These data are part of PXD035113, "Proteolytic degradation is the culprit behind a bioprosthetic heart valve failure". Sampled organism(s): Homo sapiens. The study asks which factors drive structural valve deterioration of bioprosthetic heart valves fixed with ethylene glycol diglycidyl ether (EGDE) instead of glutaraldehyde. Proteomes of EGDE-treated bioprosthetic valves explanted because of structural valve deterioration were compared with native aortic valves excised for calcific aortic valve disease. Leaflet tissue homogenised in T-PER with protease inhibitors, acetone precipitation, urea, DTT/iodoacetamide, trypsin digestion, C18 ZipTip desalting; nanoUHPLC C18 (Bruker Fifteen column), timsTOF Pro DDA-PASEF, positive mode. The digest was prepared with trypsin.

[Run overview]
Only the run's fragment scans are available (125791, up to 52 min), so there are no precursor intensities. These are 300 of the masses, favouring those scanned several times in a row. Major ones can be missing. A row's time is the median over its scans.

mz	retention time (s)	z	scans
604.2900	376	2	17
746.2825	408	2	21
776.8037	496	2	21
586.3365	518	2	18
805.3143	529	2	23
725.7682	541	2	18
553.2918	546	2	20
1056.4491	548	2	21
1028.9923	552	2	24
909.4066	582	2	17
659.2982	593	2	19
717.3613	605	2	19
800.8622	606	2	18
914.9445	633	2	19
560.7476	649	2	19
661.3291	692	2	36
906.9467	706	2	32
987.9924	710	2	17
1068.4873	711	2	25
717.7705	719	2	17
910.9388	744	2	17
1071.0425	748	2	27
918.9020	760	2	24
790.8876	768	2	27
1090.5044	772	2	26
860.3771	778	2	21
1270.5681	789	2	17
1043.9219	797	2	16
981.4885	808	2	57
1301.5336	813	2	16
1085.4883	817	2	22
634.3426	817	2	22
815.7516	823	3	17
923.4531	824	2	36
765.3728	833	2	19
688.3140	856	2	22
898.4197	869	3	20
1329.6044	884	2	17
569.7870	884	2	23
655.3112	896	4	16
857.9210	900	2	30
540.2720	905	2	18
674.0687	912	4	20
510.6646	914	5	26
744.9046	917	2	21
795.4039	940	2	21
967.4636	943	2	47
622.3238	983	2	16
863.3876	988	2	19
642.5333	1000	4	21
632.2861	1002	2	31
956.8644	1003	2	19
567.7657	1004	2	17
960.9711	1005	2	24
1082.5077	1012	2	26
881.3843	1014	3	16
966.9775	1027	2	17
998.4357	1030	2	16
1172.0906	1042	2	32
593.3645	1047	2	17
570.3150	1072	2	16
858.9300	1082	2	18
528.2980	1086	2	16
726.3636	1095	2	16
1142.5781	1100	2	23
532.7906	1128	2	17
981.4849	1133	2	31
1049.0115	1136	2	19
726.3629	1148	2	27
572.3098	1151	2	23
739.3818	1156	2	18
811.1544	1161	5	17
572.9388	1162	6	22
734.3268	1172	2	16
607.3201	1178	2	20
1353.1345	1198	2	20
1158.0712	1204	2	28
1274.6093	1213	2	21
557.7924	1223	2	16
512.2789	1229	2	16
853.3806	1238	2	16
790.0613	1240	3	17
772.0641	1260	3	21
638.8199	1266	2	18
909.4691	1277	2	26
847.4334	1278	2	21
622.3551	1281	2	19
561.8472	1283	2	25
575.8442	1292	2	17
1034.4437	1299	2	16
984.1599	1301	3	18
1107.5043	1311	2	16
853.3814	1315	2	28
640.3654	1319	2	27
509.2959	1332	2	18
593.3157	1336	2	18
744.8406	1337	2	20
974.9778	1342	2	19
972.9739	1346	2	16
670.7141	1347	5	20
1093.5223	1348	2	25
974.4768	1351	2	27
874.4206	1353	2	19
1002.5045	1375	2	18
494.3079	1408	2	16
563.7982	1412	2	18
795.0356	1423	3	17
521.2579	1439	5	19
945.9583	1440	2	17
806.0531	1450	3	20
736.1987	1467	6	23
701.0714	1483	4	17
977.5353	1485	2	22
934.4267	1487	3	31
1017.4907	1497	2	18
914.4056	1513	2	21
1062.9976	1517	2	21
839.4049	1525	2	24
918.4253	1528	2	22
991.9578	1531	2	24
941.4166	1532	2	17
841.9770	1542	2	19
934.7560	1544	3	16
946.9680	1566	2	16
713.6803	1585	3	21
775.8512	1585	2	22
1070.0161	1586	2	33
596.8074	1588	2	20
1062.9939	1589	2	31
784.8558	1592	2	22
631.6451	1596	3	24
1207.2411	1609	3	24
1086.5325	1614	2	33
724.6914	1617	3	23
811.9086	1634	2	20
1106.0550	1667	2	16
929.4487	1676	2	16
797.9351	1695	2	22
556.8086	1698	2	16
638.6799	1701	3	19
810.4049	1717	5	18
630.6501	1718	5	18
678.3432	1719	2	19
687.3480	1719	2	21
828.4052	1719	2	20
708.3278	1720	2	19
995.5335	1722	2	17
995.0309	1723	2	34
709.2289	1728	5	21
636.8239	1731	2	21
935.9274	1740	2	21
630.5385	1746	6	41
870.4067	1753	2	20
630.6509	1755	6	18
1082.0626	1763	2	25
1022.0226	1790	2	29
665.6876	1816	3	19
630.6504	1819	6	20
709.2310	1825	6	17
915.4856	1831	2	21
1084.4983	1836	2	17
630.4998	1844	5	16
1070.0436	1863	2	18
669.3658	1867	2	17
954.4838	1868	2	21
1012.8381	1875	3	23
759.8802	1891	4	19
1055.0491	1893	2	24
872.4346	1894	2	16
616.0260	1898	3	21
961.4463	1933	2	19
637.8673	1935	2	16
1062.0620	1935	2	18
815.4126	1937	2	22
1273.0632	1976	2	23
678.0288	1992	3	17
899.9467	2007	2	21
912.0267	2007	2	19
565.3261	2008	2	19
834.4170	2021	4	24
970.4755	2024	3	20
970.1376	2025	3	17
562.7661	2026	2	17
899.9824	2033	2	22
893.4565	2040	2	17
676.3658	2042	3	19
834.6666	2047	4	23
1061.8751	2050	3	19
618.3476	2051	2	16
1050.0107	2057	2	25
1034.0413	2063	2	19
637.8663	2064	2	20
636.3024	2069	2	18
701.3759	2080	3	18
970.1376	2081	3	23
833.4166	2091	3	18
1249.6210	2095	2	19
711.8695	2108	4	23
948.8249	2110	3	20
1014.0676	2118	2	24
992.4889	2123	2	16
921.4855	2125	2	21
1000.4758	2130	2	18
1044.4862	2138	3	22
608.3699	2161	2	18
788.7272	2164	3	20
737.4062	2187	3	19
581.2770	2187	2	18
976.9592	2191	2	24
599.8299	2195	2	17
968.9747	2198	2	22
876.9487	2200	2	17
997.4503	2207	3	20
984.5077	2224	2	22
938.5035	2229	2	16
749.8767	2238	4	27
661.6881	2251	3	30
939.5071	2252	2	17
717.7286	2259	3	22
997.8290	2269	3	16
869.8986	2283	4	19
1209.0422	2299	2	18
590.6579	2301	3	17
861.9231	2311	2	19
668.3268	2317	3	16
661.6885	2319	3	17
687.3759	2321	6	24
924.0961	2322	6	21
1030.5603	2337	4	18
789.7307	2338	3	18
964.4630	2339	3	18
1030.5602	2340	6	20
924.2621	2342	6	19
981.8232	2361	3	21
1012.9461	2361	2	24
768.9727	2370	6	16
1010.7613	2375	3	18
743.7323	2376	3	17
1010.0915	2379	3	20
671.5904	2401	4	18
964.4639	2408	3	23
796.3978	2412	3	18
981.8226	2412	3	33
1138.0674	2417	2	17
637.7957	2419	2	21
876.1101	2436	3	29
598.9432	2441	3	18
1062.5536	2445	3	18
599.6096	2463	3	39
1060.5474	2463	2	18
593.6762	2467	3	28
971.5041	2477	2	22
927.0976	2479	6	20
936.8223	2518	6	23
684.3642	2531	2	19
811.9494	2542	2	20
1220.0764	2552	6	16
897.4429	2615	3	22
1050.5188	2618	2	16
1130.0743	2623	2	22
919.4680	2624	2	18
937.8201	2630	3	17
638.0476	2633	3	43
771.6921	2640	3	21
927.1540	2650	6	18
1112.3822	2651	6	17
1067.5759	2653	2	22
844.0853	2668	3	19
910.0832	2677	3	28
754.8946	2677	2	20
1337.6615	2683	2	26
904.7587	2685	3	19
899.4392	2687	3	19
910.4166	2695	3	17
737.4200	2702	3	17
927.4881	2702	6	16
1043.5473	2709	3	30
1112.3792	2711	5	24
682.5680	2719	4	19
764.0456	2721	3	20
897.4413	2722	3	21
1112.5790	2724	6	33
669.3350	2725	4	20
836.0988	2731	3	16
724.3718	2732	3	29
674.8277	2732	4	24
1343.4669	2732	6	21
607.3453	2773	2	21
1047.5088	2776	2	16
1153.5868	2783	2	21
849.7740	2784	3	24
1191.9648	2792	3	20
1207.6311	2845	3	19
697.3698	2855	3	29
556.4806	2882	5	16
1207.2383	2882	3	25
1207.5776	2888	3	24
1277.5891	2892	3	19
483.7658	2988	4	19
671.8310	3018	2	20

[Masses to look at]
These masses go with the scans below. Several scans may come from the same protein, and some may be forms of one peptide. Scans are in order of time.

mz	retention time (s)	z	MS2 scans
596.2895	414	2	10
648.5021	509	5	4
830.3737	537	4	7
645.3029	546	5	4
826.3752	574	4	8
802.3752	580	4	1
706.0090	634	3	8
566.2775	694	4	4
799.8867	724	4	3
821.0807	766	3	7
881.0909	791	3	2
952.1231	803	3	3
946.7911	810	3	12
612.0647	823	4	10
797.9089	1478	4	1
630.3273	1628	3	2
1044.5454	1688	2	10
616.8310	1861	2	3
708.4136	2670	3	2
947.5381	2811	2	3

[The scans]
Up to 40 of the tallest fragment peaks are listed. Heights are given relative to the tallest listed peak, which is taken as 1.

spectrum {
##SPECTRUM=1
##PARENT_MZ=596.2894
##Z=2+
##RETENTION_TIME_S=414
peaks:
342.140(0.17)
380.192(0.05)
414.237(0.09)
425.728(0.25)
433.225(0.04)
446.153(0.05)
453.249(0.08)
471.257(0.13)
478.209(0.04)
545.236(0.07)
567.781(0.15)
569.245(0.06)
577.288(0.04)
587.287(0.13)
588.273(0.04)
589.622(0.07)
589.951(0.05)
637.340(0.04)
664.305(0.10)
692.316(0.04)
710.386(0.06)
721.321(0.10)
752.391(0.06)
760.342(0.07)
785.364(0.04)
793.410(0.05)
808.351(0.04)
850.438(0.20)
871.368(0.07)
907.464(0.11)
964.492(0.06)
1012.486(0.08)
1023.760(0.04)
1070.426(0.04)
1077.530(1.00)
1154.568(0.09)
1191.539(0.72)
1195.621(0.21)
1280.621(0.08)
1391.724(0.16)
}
Peptide candidates:
1) GGP[Oxidation]GGPGPQGPP[Oxidation]GK, favoured
Protein: Collagen alpha-1(III) chain (COL3A1, P02461), if the peptide is right
Fragment annotation:
342.140,b5
380.192,int(PGPQ)
414.237,y4
425.728,y9^2
471.257,y5
478.209,b7-H2O
567.781,y13^2
587.287,prec-H2O^2
721.321,b9
760.342,b10-H2O
850.438,y9
907.464,y10
964.492,y11
1077.530,y12

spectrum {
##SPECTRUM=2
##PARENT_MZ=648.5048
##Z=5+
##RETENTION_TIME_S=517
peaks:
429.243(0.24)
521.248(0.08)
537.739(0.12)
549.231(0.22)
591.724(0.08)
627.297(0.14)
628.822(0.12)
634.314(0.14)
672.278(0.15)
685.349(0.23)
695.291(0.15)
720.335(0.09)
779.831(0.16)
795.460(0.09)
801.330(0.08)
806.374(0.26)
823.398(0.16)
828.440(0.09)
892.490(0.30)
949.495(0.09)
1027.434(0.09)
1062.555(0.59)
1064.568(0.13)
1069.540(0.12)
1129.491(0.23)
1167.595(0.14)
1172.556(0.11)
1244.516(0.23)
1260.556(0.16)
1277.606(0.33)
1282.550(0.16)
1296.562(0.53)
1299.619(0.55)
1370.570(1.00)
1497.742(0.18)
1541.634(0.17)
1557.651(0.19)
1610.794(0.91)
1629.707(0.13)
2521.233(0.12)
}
Peptide candidates:
1) DGSP[Oxidation]GGKGDRGENGSP[Oxidation]GAP[Oxidation]GAP[Oxidation]GHP[Oxidation]GPP[Oxidation]GPVGPAGK, outside chance
Protein: Collagen alpha-1(III) chain (COL3A1, P02461), if the peptide is right
Fragment annotation:
429.243,y5
628.822,y14^2
685.349,y15^2
892.490,y10
949.495,y11
1062.555,y12
1129.491,b12
1282.550,b14-H2O
1370.570,b15-NH3
1497.742,y17
1557.651,b17
1610.794,y18

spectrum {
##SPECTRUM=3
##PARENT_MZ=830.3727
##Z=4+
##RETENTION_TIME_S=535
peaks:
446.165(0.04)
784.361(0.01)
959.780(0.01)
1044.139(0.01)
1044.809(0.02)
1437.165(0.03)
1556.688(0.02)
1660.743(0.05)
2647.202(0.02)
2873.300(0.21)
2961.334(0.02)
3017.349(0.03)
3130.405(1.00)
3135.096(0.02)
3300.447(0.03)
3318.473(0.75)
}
Peptide candidates:
1) GM[Oxidation]PGSP[Oxidation]GGP[Oxidation]GSDGKP[Oxidation]GPP[Oxidation]GSQGESGRP[Oxidation]GPP[Oxidation]GPSGPR, outside chance
2) GMP[Oxidation]GSP[Oxidation]GGP[Oxidation]GSDGKP[Oxidation]GPPGSQGESGRP[Oxidation]GP[Oxidation]P[Oxidation]GPSGPR, outside chance
These differ only in where the modification sits.
Protein: Collagen alpha-1(III) chain (COL3A1, P02461), if the peptide is right
Fragment annotation (first sequence):
446.165,b5
1437.165,y31^2
2873.300,y31
3017.349,y33
3318.473,prec

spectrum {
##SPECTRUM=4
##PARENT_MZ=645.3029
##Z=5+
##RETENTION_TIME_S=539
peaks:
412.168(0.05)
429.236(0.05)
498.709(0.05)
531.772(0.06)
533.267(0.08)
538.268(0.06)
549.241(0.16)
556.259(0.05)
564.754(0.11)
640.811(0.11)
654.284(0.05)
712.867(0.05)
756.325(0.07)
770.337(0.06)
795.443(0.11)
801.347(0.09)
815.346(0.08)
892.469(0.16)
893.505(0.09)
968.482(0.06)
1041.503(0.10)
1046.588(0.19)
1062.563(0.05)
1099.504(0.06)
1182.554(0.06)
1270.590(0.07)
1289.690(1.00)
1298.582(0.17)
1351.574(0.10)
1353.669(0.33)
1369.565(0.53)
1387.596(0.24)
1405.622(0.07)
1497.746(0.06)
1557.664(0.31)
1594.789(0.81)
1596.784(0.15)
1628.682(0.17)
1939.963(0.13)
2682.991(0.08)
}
Peptide candidates:
1) DGSP[Oxidation]GGKGDRGENGSP[Oxidation]GAP[Oxidation]GAPGHP[Oxidation]GPP[Oxidation]GPVGPAGK, outside chance
Protein: Collagen alpha-1(III) chain (COL3A1, P02461), if the peptide is right
Fragment annotation:
531.772,y12^2
654.284,b8-H2O
712.867,y16^2
770.337,b17-H2O^2
795.443,y9
1062.563,y12
1353.669,y15
1369.565,b15-H2O
1387.596,b15
1557.664,b17
1594.789,y18
1628.682,b18

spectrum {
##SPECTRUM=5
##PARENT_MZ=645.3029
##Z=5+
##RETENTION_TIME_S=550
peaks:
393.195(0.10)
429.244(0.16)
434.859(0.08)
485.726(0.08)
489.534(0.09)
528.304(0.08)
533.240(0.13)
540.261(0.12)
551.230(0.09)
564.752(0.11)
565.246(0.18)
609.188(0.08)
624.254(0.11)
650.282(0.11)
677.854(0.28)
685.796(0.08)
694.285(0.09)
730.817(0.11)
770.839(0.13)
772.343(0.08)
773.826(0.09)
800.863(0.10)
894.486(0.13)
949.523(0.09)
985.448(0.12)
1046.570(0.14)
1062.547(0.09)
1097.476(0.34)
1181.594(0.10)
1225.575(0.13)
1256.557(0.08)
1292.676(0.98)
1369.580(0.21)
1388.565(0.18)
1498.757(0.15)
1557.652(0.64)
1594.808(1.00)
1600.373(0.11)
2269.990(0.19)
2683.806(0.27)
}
Peptide candidates:
1) DGSP[Oxidation]GGKGDRGENGSP[Oxidation]GAP[Oxidation]GAP[Oxidation]GHPGPP[Oxidation]GPVGPAGK, outside chance
2) DGSP[Oxidation]GGKGDRGENGSP[Oxidation]GAPGAP[Oxidation]GHP[Oxidation]GPP[Oxidation]GPVGPAGK, outside chance
3) DGSP[Oxidation]GGKGDRGENGSP[Oxidation]GAP[Oxidation]GAPGHP[Oxidation]GPP[Oxidation]GPVGPAGK, outside chance
These differ only in where the modification sits.
Protein: Collagen alpha-1(III) chain (COL3A1, P02461), if the peptide is right
Fragment annotation (first sequence):
429.244,y5
528.304,y6
565.246,b12^2
694.285,b15^2
949.523,y11
1046.570,y12
1369.580,b15-H2O
1557.652,b17
1594.808,y18

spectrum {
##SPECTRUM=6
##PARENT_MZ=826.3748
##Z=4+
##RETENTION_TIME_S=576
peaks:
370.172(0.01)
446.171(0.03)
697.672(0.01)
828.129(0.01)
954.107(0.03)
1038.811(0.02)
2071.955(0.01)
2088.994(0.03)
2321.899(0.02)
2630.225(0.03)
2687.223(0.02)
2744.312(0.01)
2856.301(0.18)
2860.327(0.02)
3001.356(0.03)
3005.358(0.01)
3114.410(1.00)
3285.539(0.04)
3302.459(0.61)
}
Peptide candidates:
1) GM[Oxidation]PGSP[Oxidation]GGPGSDGKP[Oxidation]GPP[Oxidation]GSQGESGRP[Oxidation]GP[Oxidation]PGPSGPR, outside chance
2) GM[Oxidation]PGSP[Oxidation]GGPGSDGKP[Oxidation]GPPGSQGESGRP[Oxidation]GP[Oxidation]P[Oxidation]GPSGPR, outside chance
3) GM[Oxidation]PGSP[Oxidation]GGPGSDGKP[Oxidation]GP[Oxidation]PGSQGESGRP[Oxidation]GPP[Oxidation]GPSGPR, outside chance
4) GM[Oxidation]PGSP[Oxidation]GGPGSDGKP[Oxidation]GP[Oxidation]P[Oxidation]GSQGESGRP[Oxidation]GPPGPSGPR, outside chance
These differ only in where the modification sits.
Protein: Collagen alpha-1(III) chain (COL3A1, P02461), if the peptide is right
Fragment annotation (first sequence):
446.171,b5
2071.955,y22-NH3
2088.994,y22
2630.225,y28
2687.223,y29
2744.312,y30
3001.356,y33
3302.459,prec

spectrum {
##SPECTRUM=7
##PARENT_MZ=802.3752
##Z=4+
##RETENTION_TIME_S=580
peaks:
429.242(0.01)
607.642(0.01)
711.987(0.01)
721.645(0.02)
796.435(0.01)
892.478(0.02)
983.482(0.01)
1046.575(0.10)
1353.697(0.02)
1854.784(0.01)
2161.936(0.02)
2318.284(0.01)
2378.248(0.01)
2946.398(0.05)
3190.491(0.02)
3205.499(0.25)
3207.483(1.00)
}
Peptide candidates:
1) DGSP[Oxidation]GGKGDRGENGSP[Oxidation]GAPGAP[Oxidation]GHPGPP[Oxidation]GPVGPAGK, outside chance
Protein: Collagen alpha-1(III) chain (COL3A1, P02461), if the peptide is right
Fragment annotation:
429.242,y5
892.478,y10
1046.575,y12
1353.697,y15

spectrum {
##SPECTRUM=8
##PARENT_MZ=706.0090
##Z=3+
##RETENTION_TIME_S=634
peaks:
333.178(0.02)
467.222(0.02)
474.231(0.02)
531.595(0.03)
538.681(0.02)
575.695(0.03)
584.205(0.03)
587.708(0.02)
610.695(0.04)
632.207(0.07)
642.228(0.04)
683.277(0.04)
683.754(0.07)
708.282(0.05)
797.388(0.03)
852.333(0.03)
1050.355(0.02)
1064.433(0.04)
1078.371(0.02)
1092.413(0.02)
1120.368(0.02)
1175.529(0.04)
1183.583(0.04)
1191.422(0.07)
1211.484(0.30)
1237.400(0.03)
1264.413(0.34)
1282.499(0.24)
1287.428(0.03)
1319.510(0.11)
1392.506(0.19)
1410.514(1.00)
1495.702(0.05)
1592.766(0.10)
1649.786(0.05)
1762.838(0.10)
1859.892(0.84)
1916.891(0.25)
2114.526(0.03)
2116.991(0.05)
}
Peptide candidates: not identified

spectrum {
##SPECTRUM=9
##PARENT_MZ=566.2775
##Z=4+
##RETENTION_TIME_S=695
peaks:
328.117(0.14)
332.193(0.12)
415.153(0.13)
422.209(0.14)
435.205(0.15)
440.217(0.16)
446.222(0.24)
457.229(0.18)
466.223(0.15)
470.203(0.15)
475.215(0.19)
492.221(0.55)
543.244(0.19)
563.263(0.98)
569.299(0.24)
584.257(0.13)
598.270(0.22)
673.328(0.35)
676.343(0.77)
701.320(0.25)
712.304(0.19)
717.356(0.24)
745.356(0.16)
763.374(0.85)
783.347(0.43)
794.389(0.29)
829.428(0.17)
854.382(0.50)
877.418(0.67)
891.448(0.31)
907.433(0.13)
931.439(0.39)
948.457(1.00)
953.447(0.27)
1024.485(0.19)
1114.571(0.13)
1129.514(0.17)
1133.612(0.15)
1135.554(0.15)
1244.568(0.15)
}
Peptide candidates:
1) RPMGQMKPDDSKPPVYGAC[Carbamidomethyl]K, probable
Protein: Fumarylacetoacetase (FAH, P16930)
Fragment annotation:
435.205,y4
446.222,y8^2
598.270,y5
673.328,a6
701.320,b6
717.356,y13^2
794.389,y7
829.428,b7
891.448,y8
1024.485,b9-NH3

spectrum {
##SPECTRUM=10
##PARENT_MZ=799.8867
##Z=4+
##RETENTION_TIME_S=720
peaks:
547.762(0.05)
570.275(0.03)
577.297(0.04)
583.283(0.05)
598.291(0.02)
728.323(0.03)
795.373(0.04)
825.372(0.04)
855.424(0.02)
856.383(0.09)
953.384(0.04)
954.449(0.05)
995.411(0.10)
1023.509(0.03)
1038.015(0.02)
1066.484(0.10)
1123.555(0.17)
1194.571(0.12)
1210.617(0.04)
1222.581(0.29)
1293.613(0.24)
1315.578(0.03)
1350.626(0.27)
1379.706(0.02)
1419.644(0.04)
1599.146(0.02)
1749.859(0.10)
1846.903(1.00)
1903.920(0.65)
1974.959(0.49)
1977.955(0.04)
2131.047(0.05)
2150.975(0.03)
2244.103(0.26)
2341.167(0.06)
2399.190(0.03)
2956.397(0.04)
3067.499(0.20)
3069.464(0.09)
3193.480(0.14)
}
Peptide candidates:
1) GAP[Oxidation]GEKGEGGPP[Oxidation]GVAGPP[Oxidation]GGSGPAGP[Oxidation]P[Oxidation]GPQGVKGER, outside chance
2) GAP[Oxidation]GEKGEGGPP[Oxidation]GVAGPP[Oxidation]GGSGPAGPP[Oxidation]GP[Oxidation]QGVKGER, outside chance
These differ only in where the modification sits.
Protein: Collagen alpha-1(III) chain (COL3A1, P02461), if the peptide is right
Fragment annotation (first sequence):
577.297,y11^2
795.373,prec-H2O^4
856.383,b10
1023.509,y34^3
1066.484,b12
1194.571,a14
1210.617,y12
1222.581,b14
1293.613,b15
1350.626,b16
1749.859,y19
1846.903,y20
1903.920,y21
1974.959,y22
2131.047,y24
2244.103,y25
2341.167,y26

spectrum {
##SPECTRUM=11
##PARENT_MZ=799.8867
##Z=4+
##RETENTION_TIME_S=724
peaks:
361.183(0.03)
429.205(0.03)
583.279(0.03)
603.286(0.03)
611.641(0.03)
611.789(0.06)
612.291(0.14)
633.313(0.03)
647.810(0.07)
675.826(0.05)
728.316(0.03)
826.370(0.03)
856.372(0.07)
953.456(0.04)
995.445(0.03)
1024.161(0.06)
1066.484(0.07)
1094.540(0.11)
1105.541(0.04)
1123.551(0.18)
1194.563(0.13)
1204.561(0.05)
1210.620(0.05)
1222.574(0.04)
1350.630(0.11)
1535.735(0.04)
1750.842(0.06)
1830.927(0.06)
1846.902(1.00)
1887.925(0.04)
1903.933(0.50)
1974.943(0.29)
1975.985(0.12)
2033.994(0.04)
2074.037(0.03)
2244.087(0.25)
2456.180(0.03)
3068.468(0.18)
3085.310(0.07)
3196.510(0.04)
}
Peptide candidates:
1) GAP[Oxidation]GEKGEGGPP[Oxidation]GVAGPP[Oxidation]GGSGPAGP[Oxidation]P[Oxidation]GPQGVKGER, outside chance
2) GAP[Oxidation]GEKGEGGPP[Oxidation]GVAGPP[Oxidation]GGSGPAGPP[Oxidation]GP[Oxidation]QGVKGER, outside chance
These differ only in where the modification sits.
Protein: Collagen alpha-1(III) chain (COL3A1, P02461), if the peptide is right
Fragment annotation (first sequence):
361.183,y3
611.789,b14^2
675.826,b16^2
856.372,b10
1066.484,b12
1204.561,b14-H2O
1210.620,y12
1222.574,b14
1350.630,b16
1846.902,y20
1903.933,y21
1974.943,y22
2074.037,y23
2244.087,y25
3068.468,y34
3196.510,prec

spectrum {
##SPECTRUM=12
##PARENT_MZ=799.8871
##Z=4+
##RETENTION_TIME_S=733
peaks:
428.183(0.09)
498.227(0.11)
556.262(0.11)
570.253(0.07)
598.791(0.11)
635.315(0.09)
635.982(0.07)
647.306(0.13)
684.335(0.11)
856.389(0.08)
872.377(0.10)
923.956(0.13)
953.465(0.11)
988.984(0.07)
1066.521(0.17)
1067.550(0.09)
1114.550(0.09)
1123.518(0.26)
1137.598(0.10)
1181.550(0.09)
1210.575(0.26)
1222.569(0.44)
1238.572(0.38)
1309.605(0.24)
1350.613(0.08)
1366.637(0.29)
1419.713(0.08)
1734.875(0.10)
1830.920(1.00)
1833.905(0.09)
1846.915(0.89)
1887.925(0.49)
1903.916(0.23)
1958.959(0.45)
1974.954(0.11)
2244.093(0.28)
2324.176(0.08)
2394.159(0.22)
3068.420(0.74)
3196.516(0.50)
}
Peptide candidates:
1) GAP[Oxidation]GEKGEGGPP[Oxidation]GVAGP[Oxidation]P[Oxidation]GGSGPAGPP[Oxidation]GPQGVKGER, outside chance
2) GAP[Oxidation]GEKGEGGPP[Oxidation]GVAGPP[Oxidation]GGSGP[Oxidation]AGPP[Oxidation]GPQGVKGER, outside chance
These differ only in where the modification sits.
Protein: Collagen alpha-1(III) chain (COL3A1, P02461), if the peptide is right
Fragment annotation (first sequence):
428.183,b5
556.262,b6
635.315,y21^3
647.306,b15^2
856.389,b10
923.956,y20^2
1123.518,b13
1137.598,y11
1222.569,b14
1350.613,b16
1419.713,y15
1846.915,y20
1903.916,y21
1974.954,y22
2244.093,y25
3068.420,y34
3196.516,prec

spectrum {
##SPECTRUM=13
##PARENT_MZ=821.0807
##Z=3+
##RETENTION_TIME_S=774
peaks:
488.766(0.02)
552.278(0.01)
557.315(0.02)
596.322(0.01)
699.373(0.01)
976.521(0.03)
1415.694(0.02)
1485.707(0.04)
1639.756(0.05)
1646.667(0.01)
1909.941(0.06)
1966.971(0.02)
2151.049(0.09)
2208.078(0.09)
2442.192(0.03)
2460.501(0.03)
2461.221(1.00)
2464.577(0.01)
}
Peptide candidates:
1) GPVGPSGPPGKDGTSGHP[Oxidation]GPIGPP[Oxidation]GPR, outside chance
Protein: Collagen alpha-1(III) chain (COL3A1, P02461), if the peptide is right
Fragment annotation:
488.766,y10^2
552.278,b7
596.322,y6
976.521,y10
1415.694,y15
1485.707,b17
1909.941,y20
1966.971,y21
2151.049,y23
2208.078,y24
2461.221,prec

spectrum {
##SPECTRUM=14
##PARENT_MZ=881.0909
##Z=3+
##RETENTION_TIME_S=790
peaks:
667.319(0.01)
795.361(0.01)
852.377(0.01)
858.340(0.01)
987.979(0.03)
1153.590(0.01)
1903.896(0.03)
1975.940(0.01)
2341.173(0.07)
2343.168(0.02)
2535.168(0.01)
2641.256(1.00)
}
Peptide candidates:
1) GEGGPP[Oxidation]GVAGPP[Oxidation]GGSGPAGPP[Oxidation]GP[Oxidation]QGVKGER, outside chance
2) GEGGPP[Oxidation]GVAGPP[Oxidation]GGSGPAGP[Oxidation]P[Oxidation]GPQGVKGER, outside chance
These differ only in where the modification sits.
Protein: Collagen alpha-1(III) chain (COL3A1, P02461), if the peptide is right
Fragment annotation (first sequence):
795.361,b10
987.979,y22^2
1153.590,y11
1903.896,y21
2341.173,y26
2641.256,prec

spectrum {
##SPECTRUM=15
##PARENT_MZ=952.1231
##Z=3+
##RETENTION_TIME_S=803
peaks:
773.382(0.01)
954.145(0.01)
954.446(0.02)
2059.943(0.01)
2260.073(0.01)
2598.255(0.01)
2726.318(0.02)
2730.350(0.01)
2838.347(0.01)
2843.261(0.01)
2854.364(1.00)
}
Peptide candidates: unknown

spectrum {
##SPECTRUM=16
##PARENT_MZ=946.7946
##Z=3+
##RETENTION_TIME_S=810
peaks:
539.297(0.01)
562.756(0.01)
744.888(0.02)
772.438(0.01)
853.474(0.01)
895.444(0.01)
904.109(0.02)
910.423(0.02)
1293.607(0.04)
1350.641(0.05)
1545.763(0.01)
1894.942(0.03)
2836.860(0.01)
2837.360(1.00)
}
Peptide candidates:
1) GAP[Oxidation]GEKGEGGPP[Oxidation]GVAGPP[Oxidation]GGSGPAGPP[Oxidation]GPQGVK, outside chance
Protein: Collagen alpha-1(III) chain (COL3A1, P02461), if the peptide is right
Fragment annotation:
539.297,y12^2
744.888,y17^2
1293.607,b15
1350.641,b16
1545.763,y18

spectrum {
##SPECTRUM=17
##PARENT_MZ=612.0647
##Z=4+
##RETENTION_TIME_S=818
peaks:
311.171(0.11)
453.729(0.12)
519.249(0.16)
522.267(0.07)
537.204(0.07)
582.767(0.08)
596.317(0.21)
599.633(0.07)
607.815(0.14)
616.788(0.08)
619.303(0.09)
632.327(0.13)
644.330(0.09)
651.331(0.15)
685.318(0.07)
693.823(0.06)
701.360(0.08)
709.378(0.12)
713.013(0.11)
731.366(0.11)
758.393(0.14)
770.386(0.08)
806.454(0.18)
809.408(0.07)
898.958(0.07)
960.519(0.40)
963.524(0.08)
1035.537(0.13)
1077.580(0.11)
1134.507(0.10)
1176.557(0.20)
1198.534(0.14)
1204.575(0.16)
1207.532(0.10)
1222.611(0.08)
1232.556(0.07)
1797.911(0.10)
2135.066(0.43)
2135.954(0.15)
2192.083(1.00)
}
Peptide candidates:
1) GPVGPSGPPGKDGTSGHPGPIGPP[Oxidation]GPR, outside chance
Protein: Collagen alpha-1(III) chain (COL3A1, P02461), if the peptide is right
Fragment annotation:
311.171,b4
522.267,y5-NH3
596.317,y6
599.633,y19^3
607.815,prec-NH3^4
731.366,y24^3
806.454,y8
898.958,y19^2
960.519,y10
1204.575,b14
2135.066,y23
2192.083,y24

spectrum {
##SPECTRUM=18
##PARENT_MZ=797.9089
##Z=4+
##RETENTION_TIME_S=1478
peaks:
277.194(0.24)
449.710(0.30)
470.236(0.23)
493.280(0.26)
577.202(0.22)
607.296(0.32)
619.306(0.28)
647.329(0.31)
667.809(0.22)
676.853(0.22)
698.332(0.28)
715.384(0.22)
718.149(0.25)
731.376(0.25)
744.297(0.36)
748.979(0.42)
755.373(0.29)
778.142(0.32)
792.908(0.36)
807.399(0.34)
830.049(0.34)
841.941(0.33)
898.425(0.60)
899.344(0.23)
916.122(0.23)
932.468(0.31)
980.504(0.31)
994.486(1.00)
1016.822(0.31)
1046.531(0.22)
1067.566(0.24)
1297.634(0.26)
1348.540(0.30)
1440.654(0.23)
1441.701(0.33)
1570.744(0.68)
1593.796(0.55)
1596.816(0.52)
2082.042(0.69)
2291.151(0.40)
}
Peptide candidates: unknown

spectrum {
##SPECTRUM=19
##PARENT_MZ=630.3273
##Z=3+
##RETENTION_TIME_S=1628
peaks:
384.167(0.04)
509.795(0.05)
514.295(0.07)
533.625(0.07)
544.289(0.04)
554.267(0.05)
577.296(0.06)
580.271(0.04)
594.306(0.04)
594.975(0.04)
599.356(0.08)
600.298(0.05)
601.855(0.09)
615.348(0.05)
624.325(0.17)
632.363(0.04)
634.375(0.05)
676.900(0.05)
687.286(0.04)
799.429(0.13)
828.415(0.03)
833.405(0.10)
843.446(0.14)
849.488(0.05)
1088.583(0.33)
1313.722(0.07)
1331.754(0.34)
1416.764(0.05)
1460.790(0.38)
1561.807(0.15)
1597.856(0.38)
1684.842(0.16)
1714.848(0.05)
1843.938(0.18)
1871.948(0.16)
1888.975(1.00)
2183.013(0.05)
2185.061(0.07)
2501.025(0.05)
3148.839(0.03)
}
Peptide candidates:
1) [Carbamidomethyl]-FSHEEIAMATVTALRR, outside chance
Protein: Fructose-bisphosphate aldolase A (ALDOA, P04075), if the peptide is right
Fragment annotation:
509.795,y9^2
599.356,y5-NH3
601.855,y11^2
624.325,prec-H2O^3
687.286,b5
799.429,y14^2
1313.722,y12-H2O
1331.754,y12
1460.790,y13
1597.856,y14
1714.848,b15
1888.975,prec

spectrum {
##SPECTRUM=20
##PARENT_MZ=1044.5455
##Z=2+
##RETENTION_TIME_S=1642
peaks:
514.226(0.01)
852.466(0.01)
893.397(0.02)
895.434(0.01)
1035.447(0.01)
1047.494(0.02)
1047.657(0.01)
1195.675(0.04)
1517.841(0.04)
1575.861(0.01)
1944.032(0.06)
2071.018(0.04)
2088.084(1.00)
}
Peptide candidates:
1) GSP[Oxidation]GAQGPPGAP[Oxidation]GPLGIAGITGAR, outside chance
2) GSP[Oxidation]GAQGPPGAPGP[Oxidation]LGIAGITGAR, outside chance
These differ only in where the modification sits.
Protein: Collagen alpha-1(III) chain (COL3A1, P02461), if the peptide is right
Fragment annotation (first sequence):
514.226,b6
893.397,b11
1195.675,y13
1517.841,y17
1944.032,y22
2088.084,prec

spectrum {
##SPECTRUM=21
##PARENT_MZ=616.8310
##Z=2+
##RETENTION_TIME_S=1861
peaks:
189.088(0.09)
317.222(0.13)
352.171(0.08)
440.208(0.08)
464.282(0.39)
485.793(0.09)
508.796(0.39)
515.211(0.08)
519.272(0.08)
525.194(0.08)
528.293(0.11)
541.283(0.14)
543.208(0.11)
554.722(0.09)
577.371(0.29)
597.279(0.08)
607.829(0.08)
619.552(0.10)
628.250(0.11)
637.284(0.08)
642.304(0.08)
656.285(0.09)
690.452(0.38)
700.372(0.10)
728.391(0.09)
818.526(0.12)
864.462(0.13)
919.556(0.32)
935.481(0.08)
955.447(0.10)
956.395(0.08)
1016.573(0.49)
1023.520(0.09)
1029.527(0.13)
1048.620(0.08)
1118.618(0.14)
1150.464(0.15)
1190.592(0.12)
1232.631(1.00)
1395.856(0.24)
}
Peptide candidates:
1) DTD[Dehydrated]TGALLFIGK, favoured
2) DT[Dehydrated]DTGALLFIGK, outside chance
3) D[Dehydrated]TDTGALLFIGK, outside chance
These differ only in where the modification sits.
Protein: Pigment epithelium-derived factor (SERPINF1, P36955)
Fragment annotation (first sequence):
189.088,a2
317.222,y3
464.282,y4
508.796,y10^2
515.211,a6
525.194,b6-H2O
543.208,b6
577.371,y5
607.829,prec-H2O^2
656.285,b7
690.452,y6
818.526,y8
919.556,y9
1016.573,y10
1029.527,b10

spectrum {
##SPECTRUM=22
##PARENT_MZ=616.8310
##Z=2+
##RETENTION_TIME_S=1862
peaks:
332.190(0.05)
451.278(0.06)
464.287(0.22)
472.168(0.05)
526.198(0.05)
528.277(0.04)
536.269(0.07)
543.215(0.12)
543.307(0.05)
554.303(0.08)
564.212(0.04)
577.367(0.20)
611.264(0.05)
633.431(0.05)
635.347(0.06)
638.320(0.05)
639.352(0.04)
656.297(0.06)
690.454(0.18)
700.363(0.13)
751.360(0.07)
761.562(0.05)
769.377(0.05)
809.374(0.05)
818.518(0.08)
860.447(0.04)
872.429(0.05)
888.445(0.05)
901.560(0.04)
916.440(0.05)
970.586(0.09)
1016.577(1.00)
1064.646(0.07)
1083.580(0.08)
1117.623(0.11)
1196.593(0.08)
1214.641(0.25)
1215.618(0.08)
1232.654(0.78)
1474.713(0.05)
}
Peptide candidates:
1) DTDT[Dehydrated]GALLFIGK, probable
Protein: Pigment epithelium-derived factor (SERPINF1, P36955)
Fragment annotation:
451.278,y9^2
464.287,y4
472.168,b5
577.367,y5
656.297,b7
690.454,y6
751.360,b8-H2O
769.377,b8
818.518,y8
888.445,a9
901.560,y9
916.440,b9
1016.577,y10
1117.623,y11
1232.654,prec

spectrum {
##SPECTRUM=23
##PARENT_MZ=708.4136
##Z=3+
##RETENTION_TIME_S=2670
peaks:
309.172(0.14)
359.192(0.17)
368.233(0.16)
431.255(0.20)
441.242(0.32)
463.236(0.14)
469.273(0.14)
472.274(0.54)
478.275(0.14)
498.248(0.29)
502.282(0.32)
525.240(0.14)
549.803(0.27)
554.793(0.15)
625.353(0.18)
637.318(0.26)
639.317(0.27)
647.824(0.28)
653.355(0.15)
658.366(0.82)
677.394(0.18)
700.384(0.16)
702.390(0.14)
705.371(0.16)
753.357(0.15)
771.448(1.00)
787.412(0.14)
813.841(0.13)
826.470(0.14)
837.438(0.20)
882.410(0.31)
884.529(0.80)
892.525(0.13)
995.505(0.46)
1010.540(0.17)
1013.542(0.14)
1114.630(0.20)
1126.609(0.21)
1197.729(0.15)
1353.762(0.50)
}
Peptide candidates:
1) TKEIPDEISILLLGVAHFK, probable
Protein: Pigment epithelium-derived factor (SERPINF1, P36955)
Fragment annotation:
359.192,b3
472.274,b4
498.248,b9-H2O^2
502.282,y4
554.793,b10-H2O^2
658.366,y6
771.448,y7
826.470,y15^2
884.529,y8
995.505,b9-H2O
1126.609,b10
1197.729,y11

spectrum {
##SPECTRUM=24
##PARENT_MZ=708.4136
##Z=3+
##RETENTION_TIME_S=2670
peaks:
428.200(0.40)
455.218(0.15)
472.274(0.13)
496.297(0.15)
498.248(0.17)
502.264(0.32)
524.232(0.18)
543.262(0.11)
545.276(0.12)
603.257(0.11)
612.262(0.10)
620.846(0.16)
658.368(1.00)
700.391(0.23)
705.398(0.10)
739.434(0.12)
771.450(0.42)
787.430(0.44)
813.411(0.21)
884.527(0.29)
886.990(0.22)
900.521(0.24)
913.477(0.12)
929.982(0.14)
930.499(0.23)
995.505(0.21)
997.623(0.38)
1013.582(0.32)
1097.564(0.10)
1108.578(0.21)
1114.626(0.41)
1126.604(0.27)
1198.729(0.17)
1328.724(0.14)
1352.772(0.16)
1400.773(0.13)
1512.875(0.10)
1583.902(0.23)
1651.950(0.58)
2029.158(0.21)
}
The same precursor as scan 23 and at about the same time. Recurring here: scan 23's b4, b10, y6, y7 and y8.
Peptide candidates:
1) TKEIPDEISILLLGVAHFK, probable
Protein: Pigment epithelium-derived factor (SERPINF1, P36955)
Fragment annotation:
455.218,int(EIPD)
472.274,b4
658.368,y6
771.450,y7
813.411,b7
884.527,y8
995.505,b9-H2O
997.623,y9
1108.578,b10-H2O
1126.604,b10
1352.772,b12
1651.950,y15

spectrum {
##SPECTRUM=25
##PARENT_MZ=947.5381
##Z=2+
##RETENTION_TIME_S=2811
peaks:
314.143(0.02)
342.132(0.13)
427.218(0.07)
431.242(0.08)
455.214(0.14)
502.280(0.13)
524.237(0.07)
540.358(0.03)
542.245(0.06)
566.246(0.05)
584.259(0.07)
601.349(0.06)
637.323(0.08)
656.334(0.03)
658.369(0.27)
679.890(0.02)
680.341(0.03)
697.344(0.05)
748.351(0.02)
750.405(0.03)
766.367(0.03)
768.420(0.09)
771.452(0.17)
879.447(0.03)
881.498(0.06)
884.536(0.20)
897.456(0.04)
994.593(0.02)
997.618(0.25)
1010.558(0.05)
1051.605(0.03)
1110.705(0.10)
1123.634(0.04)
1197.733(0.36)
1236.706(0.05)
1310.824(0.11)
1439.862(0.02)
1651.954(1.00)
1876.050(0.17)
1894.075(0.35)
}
Relative to scan 23, the neutral mass is about 229.16 Da lighter. Recurring here: scan 23's y4, y6, y7, y8 and y11. Moved by the same mass: that scan's b10 to 897.456 (b8 here).
Peptide candidates:
1) EIPDEISILLLGVAHFK, secure
Protein: Pigment epithelium-derived factor (SERPINF1, P36955)
Fragment annotation:
342.132,int(PDE)
427.218,a4
431.242,y3
455.214,b4
502.280,y4
542.245,int(PDEIS)
566.246,b5-H2O
584.259,b5
601.349,y5
658.369,y6
697.344,b6
766.367,b7-H2O
771.452,y7
879.447,b8-H2O
884.536,y8
897.456,b8
997.618,y9
1010.558,b9
1110.705,y10
1123.634,b10
1197.733,y11
1236.706,b11
1310.824,y12
1439.862,y13
1651.954,y15
1894.075,prec

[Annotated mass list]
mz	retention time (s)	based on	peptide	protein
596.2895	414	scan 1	GGP[Oxidation]GGPGPQGPP[Oxidation]GK (uncertain)	COL3A1, if the peptide is right
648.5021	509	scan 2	DGSP[Oxidation]GGKGDRGENGSP[Oxidation]GAP[Oxidation]GAP[Oxidation]GHP[Oxidation]GPP[Oxidation]GPVGPAGK (only a guess)	COL3A1, if the peptide is right
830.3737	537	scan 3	GM[Oxidation]PGSP[Oxidation]GGP[Oxidation]GSDGKP[Oxidation]GPP[Oxidation]GSQGESGRP[Oxidation]GPP[Oxidation]GPSGPR (only a guess)	COL3A1, if the peptide is right
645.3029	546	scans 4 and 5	DGSP[Oxidation]GGKGDRGENGSP[Oxidation]GAP[Oxidation]GAPGHP[Oxidation]GPP[Oxidation]GPVGPAGK (only a guess)	COL3A1, if the peptide is right
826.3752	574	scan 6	GM[Oxidation]PGSP[Oxidation]GGPGSDGKP[Oxidation]GPP[Oxidation]GSQGESGRP[Oxidation]GP[Oxidation]PGPSGPR (only a guess)	COL3A1, if the peptide is right
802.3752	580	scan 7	DGSP[Oxidation]GGKGDRGENGSP[Oxidation]GAPGAP[Oxidation]GHPGPP[Oxidation]GPVGPAGK (only a guess)	COL3A1, if the peptide is right
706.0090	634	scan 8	unassigned	-
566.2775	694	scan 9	RPMGQMKPDDSKPPVYGAC[Carbamidomethyl]K	FAH
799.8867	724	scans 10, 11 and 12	GAP[Oxidation]GEKGEGGPP[Oxidation]GVAGPP[Oxidation]GGSGPAGP[Oxidation]P[Oxidation]GPQGVKGER (only a guess)	COL3A1, if the peptide is right
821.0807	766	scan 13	GPVGPSGPPGKDGTSGHP[Oxidation]GPIGPP[Oxidation]GPR (only a guess)	COL3A1, if the peptide is right
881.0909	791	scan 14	GEGGPP[Oxidation]GVAGPP[Oxidation]GGSGPAGPP[Oxidation]GP[Oxidation]QGVKGER (only a guess)	COL3A1, if the peptide is right
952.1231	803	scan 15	unassigned	-
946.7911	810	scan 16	GAP[Oxidation]GEKGEGGPP[Oxidation]GVAGPP[Oxidation]GGSGPAGPP[Oxidation]GPQGVK (only a guess)	COL3A1, if the peptide is right
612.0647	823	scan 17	GPVGPSGPPGKDGTSGHPGPIGPP[Oxidation]GPR (only a guess)	COL3A1, if the peptide is right
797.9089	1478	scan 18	unassigned	-
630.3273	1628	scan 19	[Carbamidomethyl]-FSHEEIAMATVTALRR (only a guess)	ALDOA, if the peptide is right
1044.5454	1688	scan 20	GSP[Oxidation]GAQGPPGAP[Oxidation]GPLGIAGITGAR (only a guess)	COL3A1, if the peptide is right
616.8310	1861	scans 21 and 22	DTDT[Dehydrated]GALLFIGK	SERPINF1
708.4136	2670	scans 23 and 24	TKEIPDEISILLLGVAHFK	SERPINF1
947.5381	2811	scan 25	EIPDEISILLLGVAHFK	SERPINF1

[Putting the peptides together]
- Scans 21, 22, 23, 24 and 25: 3 peptides of Pigment epithelium-derived factor (SERPINF1, P36955). These scans cover residues 196-214 and 400-411 of its 418 residues.